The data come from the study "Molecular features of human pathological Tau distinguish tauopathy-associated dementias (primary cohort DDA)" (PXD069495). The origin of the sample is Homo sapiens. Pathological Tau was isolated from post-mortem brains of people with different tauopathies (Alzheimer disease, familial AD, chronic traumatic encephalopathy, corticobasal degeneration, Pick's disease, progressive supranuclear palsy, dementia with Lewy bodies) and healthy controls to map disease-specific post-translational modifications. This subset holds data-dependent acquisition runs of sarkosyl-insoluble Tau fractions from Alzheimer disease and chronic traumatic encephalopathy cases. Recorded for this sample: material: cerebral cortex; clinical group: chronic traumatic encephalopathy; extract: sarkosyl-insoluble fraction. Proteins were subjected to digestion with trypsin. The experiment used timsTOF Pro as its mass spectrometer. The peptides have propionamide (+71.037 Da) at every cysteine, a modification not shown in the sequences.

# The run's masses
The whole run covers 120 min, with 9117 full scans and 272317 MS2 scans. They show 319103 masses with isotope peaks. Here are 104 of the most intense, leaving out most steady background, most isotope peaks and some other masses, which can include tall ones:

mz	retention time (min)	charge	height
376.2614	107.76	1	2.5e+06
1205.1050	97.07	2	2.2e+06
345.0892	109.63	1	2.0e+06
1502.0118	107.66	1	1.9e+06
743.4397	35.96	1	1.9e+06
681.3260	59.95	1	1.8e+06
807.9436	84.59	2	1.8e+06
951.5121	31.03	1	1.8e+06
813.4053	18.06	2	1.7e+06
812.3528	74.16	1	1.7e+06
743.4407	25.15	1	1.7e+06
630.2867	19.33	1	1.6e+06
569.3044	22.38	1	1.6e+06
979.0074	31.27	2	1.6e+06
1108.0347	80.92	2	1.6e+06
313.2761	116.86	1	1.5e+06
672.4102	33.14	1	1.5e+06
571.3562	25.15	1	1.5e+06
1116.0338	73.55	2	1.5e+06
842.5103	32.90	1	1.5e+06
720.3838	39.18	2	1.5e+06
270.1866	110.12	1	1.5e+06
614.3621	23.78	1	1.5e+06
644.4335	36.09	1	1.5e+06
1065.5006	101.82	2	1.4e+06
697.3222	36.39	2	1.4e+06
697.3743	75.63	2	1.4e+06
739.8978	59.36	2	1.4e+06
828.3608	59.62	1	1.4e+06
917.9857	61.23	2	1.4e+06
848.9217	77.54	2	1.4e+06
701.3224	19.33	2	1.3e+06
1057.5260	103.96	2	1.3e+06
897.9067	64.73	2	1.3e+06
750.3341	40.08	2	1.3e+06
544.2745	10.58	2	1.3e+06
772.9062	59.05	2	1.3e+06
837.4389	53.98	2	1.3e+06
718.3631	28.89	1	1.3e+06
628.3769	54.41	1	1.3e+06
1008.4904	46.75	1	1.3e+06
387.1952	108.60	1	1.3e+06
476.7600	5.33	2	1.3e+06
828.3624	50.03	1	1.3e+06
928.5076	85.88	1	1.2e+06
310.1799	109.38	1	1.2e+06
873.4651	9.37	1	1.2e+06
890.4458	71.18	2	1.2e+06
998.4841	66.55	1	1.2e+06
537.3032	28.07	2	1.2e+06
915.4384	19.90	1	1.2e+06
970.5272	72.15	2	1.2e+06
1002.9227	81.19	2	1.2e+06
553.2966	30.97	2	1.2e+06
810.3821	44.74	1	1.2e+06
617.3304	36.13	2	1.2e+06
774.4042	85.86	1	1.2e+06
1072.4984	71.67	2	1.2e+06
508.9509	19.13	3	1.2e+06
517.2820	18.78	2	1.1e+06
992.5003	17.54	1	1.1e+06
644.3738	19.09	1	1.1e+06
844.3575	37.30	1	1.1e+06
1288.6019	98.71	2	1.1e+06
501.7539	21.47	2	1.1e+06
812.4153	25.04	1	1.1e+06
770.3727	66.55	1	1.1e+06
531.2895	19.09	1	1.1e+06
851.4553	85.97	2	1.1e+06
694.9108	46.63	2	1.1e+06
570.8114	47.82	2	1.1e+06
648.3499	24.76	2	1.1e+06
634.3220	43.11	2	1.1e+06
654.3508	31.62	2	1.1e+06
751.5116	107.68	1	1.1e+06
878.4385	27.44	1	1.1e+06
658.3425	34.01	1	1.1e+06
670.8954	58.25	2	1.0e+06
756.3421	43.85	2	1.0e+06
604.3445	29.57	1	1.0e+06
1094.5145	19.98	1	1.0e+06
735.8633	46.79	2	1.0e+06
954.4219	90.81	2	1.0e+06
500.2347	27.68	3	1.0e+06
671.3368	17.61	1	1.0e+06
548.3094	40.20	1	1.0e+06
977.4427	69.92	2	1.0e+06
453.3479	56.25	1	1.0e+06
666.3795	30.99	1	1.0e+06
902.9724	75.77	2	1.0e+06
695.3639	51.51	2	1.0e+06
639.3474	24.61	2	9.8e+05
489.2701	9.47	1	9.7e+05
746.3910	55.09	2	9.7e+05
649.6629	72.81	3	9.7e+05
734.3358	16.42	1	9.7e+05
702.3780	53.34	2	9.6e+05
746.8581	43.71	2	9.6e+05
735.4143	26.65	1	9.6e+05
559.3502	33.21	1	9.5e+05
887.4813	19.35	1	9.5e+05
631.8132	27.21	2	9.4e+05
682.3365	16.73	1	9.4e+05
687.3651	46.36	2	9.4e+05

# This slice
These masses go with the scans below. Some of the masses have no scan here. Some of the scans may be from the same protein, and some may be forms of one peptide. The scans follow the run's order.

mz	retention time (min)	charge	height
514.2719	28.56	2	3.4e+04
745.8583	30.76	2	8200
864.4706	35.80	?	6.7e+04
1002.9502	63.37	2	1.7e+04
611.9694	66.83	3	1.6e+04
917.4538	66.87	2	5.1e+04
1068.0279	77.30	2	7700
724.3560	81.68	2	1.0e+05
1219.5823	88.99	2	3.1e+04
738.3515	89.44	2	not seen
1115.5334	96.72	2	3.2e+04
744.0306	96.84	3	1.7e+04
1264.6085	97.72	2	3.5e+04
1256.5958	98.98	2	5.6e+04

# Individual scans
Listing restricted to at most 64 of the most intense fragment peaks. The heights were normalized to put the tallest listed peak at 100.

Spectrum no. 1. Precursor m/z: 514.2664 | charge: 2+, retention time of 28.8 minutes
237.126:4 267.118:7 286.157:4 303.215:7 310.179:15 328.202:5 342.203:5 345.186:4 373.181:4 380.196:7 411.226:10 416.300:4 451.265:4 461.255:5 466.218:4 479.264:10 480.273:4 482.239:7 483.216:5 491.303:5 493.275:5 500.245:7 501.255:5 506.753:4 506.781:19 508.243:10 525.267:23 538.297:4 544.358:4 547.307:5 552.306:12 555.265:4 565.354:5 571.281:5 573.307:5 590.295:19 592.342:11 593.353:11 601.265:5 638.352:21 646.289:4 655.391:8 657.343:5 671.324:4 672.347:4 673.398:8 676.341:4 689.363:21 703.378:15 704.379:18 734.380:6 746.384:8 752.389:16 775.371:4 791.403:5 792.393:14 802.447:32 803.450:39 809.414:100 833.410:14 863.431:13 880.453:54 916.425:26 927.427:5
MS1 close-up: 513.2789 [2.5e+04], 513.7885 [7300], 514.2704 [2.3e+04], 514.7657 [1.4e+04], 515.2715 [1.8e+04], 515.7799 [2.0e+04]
Sequences that fit: {"FAGNLNTYK": 0.99}
From: ATP-dependent 6-phosphofructokinase, platelet type (PFKP, Q01813)
Assigned peaks: y7+ 809.414, y8+ 880.453, y4+ 525.267, y5+ 638.352, y6+ 752.389, y2+ 310.179, y7-NH3+ 792.393, y8-NH3+ 863.431, y4-NH3+ 508.243, y3+ 411.226, y6-H2O+ 734.380, y7-H2O+ 791.403

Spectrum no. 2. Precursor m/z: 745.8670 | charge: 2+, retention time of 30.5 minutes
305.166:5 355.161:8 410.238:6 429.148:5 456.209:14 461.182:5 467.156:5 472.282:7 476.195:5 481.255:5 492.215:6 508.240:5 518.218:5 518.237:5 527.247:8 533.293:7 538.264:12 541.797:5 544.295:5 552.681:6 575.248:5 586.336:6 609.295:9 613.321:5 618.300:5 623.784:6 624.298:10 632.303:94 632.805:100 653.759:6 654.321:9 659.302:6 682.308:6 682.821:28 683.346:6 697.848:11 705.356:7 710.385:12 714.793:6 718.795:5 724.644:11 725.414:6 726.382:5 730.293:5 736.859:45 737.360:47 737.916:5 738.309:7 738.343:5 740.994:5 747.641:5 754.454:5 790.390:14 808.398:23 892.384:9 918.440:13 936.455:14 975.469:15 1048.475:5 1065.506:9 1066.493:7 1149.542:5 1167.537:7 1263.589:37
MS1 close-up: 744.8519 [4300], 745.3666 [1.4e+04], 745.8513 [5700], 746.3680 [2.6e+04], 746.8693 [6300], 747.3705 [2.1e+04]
Sequences that fit: {"QVPTEQAQAYAER": 0.99}
From: Ras-related protein Rab-40B (RAB40B, Q12829)
Assigned peaks: y11++ 13C 632.805, y11++ 632.303, y6+ 737.360, precursor-H2O++ 736.859, y7+ 808.398, y7-H2O+ 790.390, PTEQ internal 456.209, y8+ 936.455, y8-H2O+ 918.440, y4+ 538.264, y5+ 609.295, y9+ 1065.506, PTEQA internal 527.247, y11-NH3++ 623.784, y9-NH3+ 1048.475

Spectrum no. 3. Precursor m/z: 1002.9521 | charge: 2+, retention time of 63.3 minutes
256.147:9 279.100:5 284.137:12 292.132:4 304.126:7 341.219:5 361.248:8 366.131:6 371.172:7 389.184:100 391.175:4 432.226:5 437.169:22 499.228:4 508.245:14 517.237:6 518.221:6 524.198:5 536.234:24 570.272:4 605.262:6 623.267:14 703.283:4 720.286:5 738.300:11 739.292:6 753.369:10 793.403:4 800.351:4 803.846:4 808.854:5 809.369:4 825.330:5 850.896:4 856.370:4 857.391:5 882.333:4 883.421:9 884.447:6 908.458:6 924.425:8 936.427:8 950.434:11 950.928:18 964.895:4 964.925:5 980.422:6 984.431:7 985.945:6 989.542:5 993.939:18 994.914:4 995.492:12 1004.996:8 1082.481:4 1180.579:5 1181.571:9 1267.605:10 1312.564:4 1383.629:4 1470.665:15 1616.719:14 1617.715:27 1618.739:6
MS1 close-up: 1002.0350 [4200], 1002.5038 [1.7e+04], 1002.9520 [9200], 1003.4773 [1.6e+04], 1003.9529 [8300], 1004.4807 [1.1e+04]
Sequences that fit: {"ASYDVSDSGQLEHVQPWS": 0.99}
From: ATP-dependent 6-phosphofructokinase, platelet type (PFKP, Q01813)
Assigned peaks: y3+ 389.184, b15+ 13C 1617.715, b5+ 536.234, b4+ 437.169, precursor-H2O++ 993.939, b17++ 13C 950.928, b14-H2O+ 1470.665, b6+ 623.267, b15+ 1616.719, PW internal 284.137, y8+ 995.492, b7+ 738.300, b17++ 950.434, y6+ 753.369, y11+ 1267.605, PW-CO internal 256.147, b3-H2O+ 304.126, y3-H2O+ 371.172, b6-H2O+ 605.262, b5-H2O+ 518.221, SYD internal 366.131, y4+ 517.237, b16++ 857.391, b8+ 825.330, b15++ 808.854, y10+ 1180.579, YD internal 279.100, b7-H2O+ 720.286, b15-NH3++ 800.351, y2+ 292.132, b9+ 882.333, y4-H2O+ 499.228

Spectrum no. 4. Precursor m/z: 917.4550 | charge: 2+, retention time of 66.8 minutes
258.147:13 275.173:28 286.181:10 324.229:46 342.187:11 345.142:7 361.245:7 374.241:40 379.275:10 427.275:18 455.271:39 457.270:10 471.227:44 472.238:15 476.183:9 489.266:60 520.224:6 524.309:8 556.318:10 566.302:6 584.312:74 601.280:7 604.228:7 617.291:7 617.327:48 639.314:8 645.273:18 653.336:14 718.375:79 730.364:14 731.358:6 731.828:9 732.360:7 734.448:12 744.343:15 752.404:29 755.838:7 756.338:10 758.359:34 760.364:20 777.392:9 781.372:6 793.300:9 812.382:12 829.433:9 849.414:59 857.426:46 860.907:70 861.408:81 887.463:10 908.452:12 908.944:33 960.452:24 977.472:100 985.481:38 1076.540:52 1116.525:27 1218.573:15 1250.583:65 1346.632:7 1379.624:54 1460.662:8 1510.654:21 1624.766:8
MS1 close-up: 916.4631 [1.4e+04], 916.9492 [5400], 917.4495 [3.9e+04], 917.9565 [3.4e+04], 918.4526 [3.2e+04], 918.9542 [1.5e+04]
Sequences that fit: {"LPLMECVQMTQDVQK": 0.99}
From: ATP-dependent 6-phosphofructokinase, platelet type (PFKP, Q01813)
Assigned peaks: y8+ 977.472, y14++ 13C 861.408, y6+ 718.375, b5+ 584.312, y14++ 860.907, y10+ 1250.583, y4+ 489.266, y7+ 849.414, y11+ 1379.624, y9+ 1076.540, y5+ 617.327, b7+ 857.426, b3+ 324.229, PLME internal 471.227, y3+ 374.241, b4+ 455.271, b8+ 985.481, b6+ 758.359, precursor-NH3++ 908.944, y2+ 275.173, b9+ 1116.525, y8-NH3+ 960.452, PLMEC internal 645.273, a4+ 427.275, PLMECV internal 744.343, y4-NH3+ 472.238, a6+ 730.364, y2-NH3+ 258.147, y13++ 812.382, precursor-H2O++ 908.452, PLM internal 342.187, y12++ 13C 756.338, a5+ 556.318, a7+ 829.433, MTQD internal 476.183, b12+ 1460.662, y12++ 755.838, TQD internal 345.142, y10-NH3++ 617.291, b5-H2O+ 566.302

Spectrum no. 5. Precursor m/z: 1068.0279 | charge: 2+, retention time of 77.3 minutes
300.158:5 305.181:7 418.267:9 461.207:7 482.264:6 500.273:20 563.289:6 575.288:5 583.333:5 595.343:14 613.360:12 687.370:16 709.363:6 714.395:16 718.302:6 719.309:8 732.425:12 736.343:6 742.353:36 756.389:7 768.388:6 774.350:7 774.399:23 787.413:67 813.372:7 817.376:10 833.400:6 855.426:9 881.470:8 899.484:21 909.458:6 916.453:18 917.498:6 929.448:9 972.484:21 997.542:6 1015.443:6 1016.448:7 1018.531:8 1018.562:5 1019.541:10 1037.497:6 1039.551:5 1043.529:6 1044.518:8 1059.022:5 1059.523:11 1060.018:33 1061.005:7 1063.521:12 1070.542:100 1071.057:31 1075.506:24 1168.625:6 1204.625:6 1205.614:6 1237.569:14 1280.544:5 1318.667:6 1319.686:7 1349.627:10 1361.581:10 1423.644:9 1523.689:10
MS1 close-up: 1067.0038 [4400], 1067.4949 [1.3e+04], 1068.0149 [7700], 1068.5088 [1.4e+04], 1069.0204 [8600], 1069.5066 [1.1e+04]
Sequences that fit: {"EIGW(+15.99)TDVGGWTGQGGSILGTK": 0.35}
From: ATP-dependent 6-phosphofructokinase, platelet type (PFKP, Q01813), if the peptide is right
Assigned peaks: y10-H2O+ 899.484, y8+ 732.425, precursor-NH3++ 1059.523, b7+ 817.376, y4+ 418.267, y3+ 305.181, y10+ 917.498, y15++ 709.363, y18-H2O++ 909.458, y14+ 1318.667, y12+ 1204.625, b6+ 718.302, b3+ 300.158, precursor-H2O++ 1059.022, y11+ 1018.562

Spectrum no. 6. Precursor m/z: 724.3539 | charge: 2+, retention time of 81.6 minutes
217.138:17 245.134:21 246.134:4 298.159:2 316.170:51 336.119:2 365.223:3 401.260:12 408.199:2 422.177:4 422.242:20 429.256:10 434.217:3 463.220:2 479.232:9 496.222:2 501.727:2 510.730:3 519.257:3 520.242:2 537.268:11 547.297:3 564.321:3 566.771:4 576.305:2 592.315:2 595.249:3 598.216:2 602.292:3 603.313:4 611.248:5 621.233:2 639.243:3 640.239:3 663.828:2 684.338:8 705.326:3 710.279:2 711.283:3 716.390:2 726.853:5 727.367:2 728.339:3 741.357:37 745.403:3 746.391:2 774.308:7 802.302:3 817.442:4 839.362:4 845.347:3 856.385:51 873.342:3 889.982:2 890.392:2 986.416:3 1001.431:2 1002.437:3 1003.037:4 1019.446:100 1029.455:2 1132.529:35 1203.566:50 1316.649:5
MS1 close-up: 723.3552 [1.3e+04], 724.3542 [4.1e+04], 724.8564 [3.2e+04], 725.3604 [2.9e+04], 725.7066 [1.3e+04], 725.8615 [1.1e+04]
Sequences that fit: {"MLAIYDGFDGFAK": 0.99}
From: ATP-dependent 6-phosphofructokinase, platelet type (PFKP, Q01813)
Assigned peaks: y9+ 1019.446, y8+ 856.385, b3+ 316.170, y11+ 1203.566, y7+ 741.357, y10+ 1132.529, b2+ 245.134, y4+ 422.242, a2+ 217.138, a4+ 401.260, y5+ 537.268, b4+ 429.256, y6+ 684.338, y12+ 1316.649, y8-NH3+ 839.362, b2+ 13C 246.134, y10++ 566.771, y9-NH3+ 1002.437, y11++ 602.292, y5-H2O+ 519.257, y3+ 365.223, a5+ 564.321, y9-H2O+ 1001.431, AIYD internal 463.220, b3-H2O+ 298.159, YDG internal 336.119, b5+ 592.315, y5-NH3+ 520.242

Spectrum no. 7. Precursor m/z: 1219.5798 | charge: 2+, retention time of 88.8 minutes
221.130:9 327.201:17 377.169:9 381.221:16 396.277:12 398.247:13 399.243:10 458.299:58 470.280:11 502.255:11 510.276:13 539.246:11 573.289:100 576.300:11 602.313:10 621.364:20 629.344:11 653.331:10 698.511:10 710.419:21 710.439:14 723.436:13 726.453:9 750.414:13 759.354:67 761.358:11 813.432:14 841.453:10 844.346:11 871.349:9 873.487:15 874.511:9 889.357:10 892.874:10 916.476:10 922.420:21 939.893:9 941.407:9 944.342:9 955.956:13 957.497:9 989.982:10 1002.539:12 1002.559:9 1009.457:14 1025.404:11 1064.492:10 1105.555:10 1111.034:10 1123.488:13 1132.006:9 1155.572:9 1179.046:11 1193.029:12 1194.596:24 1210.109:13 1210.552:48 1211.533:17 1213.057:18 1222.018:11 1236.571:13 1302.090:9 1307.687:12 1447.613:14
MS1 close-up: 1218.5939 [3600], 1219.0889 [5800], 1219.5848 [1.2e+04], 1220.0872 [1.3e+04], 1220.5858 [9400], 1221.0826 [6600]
Sequences that fit: no reliable match
Seems to contain ions of: INVLAAQYQSLLNSYGEPVDDK (2+, m/z 1219.11): b3+ 327.201, y3+ 377.169, y5+ 573.289, b7+ 710.419, y7+ 759.354, b8+ 873.487, y8+ 922.420, y10+ 1123.488, y11+ 1236.571

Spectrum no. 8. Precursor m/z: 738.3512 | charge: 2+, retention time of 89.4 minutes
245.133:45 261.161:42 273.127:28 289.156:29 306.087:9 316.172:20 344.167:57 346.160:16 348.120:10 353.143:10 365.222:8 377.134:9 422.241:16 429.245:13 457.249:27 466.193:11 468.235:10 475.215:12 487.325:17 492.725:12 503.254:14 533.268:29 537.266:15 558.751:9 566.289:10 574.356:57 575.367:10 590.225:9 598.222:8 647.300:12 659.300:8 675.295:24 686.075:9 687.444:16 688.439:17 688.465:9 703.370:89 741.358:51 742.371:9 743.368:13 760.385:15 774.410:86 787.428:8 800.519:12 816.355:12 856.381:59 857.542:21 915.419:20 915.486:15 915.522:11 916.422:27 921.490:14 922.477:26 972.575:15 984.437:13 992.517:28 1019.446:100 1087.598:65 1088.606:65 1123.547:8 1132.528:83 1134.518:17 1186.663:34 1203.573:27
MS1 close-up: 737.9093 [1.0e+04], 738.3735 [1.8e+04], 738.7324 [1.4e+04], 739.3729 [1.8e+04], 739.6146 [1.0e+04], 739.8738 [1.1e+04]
Against scan 6, this peptide measures about 27.99 Da heavier. Shared peaks include scan 6's y3+, y4+, y5+, y7+, y8+, y9+, y10+ and y11+. Shifted by that mass: that scan's b2+ to 273.127, b3+ to 344.167, b4+ to 457.249.
Sequences that fit: {"(+27.99)-MLAIYDGFDGFAK": 0.85}
From: ATP-dependent 6-phosphofructokinase, platelet type (PFKP, Q01813)
Assigned peaks: y9+ 1019.446, y10+ 1132.528, y8+ 856.381, b3+ 344.167, y7+ 741.358, a2+ 245.133, b2+ 273.127, y11+ 1203.573, b4+ 457.249, a3+ 316.172, y4+ 422.241, y5+ 537.266, y3+ 365.222

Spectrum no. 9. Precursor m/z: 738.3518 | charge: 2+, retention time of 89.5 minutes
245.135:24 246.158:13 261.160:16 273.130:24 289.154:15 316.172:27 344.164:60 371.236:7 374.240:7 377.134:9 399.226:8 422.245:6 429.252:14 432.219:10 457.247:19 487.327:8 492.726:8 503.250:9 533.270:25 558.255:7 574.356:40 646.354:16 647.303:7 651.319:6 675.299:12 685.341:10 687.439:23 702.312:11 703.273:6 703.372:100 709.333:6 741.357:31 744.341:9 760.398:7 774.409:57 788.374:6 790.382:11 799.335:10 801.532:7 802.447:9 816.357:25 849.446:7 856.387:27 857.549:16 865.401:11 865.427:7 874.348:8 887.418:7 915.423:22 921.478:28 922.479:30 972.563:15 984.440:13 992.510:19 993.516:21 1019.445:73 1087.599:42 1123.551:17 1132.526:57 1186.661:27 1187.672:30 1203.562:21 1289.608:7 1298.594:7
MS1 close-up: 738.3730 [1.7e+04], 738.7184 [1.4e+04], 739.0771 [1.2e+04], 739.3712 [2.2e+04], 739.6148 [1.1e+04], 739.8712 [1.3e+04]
The same precursor as scan 8 and at about the same time. Shared peaks include scan 8's b3+, b4+, y4+, y7+, y8+, y9+, y10+ and y11+.
Sequences that fit: {"(+27.99)-MLAIYDGFDGFAK": 0.85}
From: ATP-dependent 6-phosphofructokinase, platelet type (PFKP, Q01813)
Assigned peaks: y9+ 1019.445, b3+ 344.164, y10+ 1132.526, y7+ 741.357, a3+ 316.172, y8+ 856.387, a2+ 245.135, b2+ 273.130, y11+ 1203.562, b4+ 457.247, a4+ 429.252, y10-NH3++ 558.255, y4+ 422.245

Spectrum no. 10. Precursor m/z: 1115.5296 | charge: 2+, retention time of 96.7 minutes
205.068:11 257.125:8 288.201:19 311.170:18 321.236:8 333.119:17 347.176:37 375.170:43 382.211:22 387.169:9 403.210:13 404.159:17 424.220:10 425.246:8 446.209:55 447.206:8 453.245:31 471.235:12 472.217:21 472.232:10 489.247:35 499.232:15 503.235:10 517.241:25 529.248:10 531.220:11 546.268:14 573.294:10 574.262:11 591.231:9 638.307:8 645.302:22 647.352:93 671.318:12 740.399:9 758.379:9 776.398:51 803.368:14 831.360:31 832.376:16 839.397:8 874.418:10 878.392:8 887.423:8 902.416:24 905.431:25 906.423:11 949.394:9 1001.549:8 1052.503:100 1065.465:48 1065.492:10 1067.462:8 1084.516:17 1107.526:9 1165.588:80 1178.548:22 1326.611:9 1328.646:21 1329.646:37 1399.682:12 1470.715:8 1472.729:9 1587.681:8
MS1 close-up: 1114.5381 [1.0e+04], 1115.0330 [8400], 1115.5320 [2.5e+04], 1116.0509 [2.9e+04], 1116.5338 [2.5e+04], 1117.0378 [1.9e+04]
Sequences that fit: {"M(+15.99)GGLAAGADAAYIFEEPFDIR": 0.99}
From: ATP-dependent 6-phosphofructokinase, platelet type (PFKP, Q01813)
Assigned peaks: y8+ 1052.503, y5+ 647.352, y9+ 1165.588, b5+ 446.209, y6+ 776.398, b12+ 1065.465, b4+ 375.170, a4+ 347.176, a6+ 489.247, b10+ 831.360, b6-CH4SO+ 453.245, b6+ 517.241, y7+ 905.431, b11+ 902.416, b5-CH4SO+ 382.211, b8+ 645.302, b13+ 1178.548, y10+ 1328.646, y2+ 288.201, b4-CH4SO+ 311.170, b6-H2O+ 499.232, a7+ 546.268, a10+ 803.368, y11+ 1399.682, b7+ 574.262, b2+ 205.068, YIF internal 424.220, y6-H2O+ 758.379, y12+ 1470.715, y7-H2O+ 887.423

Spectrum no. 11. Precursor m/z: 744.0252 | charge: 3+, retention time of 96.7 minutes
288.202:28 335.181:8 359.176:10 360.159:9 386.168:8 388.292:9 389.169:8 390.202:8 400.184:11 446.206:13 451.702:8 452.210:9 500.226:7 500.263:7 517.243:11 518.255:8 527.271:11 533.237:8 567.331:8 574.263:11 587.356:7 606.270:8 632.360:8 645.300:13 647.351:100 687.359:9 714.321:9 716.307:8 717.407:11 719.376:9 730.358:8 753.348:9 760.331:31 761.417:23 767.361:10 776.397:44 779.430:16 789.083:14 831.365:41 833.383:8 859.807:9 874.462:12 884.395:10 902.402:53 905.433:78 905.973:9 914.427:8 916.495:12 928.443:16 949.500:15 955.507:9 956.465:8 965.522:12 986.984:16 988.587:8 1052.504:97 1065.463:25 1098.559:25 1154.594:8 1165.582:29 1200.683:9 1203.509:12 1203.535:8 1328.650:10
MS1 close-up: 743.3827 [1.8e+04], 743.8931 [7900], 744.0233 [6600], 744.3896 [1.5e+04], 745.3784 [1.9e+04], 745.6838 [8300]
The same neutral mass as scan 10, in a different charge state and at about the same time. Shared peaks include scan 10's b12+, y2+, y5+, y6+, y7+, y8+, y9+ and y10+.
Sequences that fit: {"M(+15.99)GGLAAGADAAYIFEEPFDIR": 0.99}
From: ATP-dependent 6-phosphofructokinase, platelet type (PFKP, Q01813)
Assigned peaks: y5+ 647.351, y8+ 1052.504, y7+ 905.433, b11+ 902.402, y6+ 776.397, b10+ 831.365, b9+ 760.331, y9+ 1165.582, y2+ 288.202, b12+ 1065.463, y17++ 928.443, b5+ 446.206, b8+ 645.300, b7+ 574.263, b6+ 517.243, b10-CH4SO+ 767.361, b11-H2O+ 884.395, y10+ 1328.650, IFE internal 390.202

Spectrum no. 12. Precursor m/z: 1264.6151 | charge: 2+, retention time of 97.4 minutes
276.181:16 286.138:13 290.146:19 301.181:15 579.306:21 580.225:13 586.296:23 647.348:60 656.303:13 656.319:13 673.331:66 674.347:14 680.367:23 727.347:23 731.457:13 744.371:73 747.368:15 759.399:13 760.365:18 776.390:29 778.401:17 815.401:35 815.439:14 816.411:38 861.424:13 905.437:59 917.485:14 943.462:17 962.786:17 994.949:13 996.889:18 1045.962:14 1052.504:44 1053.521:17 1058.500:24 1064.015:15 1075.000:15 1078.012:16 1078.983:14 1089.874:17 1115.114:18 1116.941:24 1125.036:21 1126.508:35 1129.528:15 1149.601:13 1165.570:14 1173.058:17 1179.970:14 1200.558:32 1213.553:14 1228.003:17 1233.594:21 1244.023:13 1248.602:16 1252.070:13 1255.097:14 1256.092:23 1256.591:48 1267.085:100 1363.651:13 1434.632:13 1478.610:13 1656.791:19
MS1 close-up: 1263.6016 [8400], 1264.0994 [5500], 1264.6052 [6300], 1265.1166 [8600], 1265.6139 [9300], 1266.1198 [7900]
Relative to scan 11, this peptide measures about 298.16 Da heavier. The peaks in common include that scan's y5+, y6+, y7+, y8+ and y9+. Shifted by that mass: that scan's b5+ to 744.371 (b8+ here), b6+ to 815.401 (b9+ here), b8+ to 943.462 (b11+ here), b9+ to 1058.500 (b12+ here), b10+ to 1129.528 (b13+ here).
Sequences that fit: {"LANM(+15.99)GGLAAGADAAYIFEEPFDIR": 0.99}
From: ATP-dependent 6-phosphofructokinase, platelet type (PFKP, Q01813)
Assigned peaks: b8+ 744.371, b7+ 673.331, y5+ 647.348, y7+ 905.437, precursor-NH3++ 13C 1256.591, y8+ 1052.504, b9+ 815.401, b14+ 1200.558, y6+ 776.390, b12+ 1058.500, b8-CH4SO+ 680.367, precursor-NH3++ 1256.092, b8-NH3+ 727.347, y14+ 1656.791, b11+ 943.462, b13+ 1129.528, y9+ 1165.570, b15+ 1363.651, b7-NH3+ 656.303

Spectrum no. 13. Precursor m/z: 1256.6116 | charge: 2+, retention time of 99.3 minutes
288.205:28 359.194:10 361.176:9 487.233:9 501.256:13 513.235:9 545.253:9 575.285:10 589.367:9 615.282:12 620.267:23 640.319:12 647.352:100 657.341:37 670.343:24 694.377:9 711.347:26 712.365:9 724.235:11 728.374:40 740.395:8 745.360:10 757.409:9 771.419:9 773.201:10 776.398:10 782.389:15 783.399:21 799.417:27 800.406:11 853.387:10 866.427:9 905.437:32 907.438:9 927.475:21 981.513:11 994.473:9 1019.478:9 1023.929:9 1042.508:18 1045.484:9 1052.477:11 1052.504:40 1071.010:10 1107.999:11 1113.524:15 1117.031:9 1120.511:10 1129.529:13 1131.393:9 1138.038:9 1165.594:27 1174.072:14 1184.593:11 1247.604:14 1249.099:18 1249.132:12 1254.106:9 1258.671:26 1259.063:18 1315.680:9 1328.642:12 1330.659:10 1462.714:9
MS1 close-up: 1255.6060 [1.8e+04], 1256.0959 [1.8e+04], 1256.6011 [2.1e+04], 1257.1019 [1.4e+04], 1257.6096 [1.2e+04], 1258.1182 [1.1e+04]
Against scan 12, the neutral mass is about 16.01 Da lighter. Recurring here: that scan's y5+, y6+, y7+, y8+ and y9+. Shifted by that mass: that scan's b8+ to 728.374, b11+ to 927.475, b12+ to 1042.508, b13+ to 1113.524.
Sequences that fit: {"LANMGGLAAGADAAYIFEEPFDIR": 0.99}
From: ATP-dependent 6-phosphofructokinase, platelet type (PFKP, Q01813)
Assigned peaks: y5+ 647.352, b8+ 728.374, y8+ 1052.504, b7+ 657.341, y7+ 905.437, y2+ 288.205, y9+ 1165.594, b9+ 799.417, b8-NH3+ 711.347, b11+ 927.475, b12+ 1042.508, b9-NH3+ 782.389, b13+ 1113.524, precursor-H2O++ 1247.604, b7-NH3+ 640.319, y10+ 1328.642, b14+ 1184.593, y6+ 776.398, b5+ 487.233, a9+ 771.419

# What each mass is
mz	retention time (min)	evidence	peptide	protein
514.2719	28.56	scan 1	FAGNLNTYK	PFKP
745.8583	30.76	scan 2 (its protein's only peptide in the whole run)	QVPTEQAQAYAER	RAB40B (rests on one peptide)
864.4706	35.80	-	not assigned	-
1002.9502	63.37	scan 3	ASYDVSDSGQLEHVQPWS	PFKP
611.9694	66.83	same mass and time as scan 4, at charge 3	LPLMECVQMTQDVQK	PFKP
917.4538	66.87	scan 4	LPLMECVQMTQDVQK	PFKP
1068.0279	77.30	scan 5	EIGW(+15.99)TDVGGWTGQGGSILGTK (only a guess)	PFKP, if the peptide is right
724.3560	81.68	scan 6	MLAIYDGFDGFAK	PFKP
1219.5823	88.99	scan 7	not assigned	-
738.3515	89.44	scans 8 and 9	(+27.99)-MLAIYDGFDGFAK	PFKP
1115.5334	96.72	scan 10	M(+15.99)GGLAAGADAAYIFEEPFDIR	PFKP
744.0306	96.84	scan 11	M(+15.99)GGLAAGADAAYIFEEPFDIR	PFKP
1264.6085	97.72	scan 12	LANM(+15.99)GGLAAGADAAYIFEEPFDIR	PFKP
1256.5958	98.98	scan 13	LANMGGLAAGADAAYIFEEPFDIR	PFKP

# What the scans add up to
- Scans 1, 3, 4, 6, 8, 9, 10, 11, 12 and 13: 6 peptides of ATP-dependent 6-phosphofructokinase, platelet type (PFKP, Q01813). These scans cover residues 355-369, 387-395, 443-455, 590-613 and 766-783 of its 784 residues. Scan 5 may belong here too.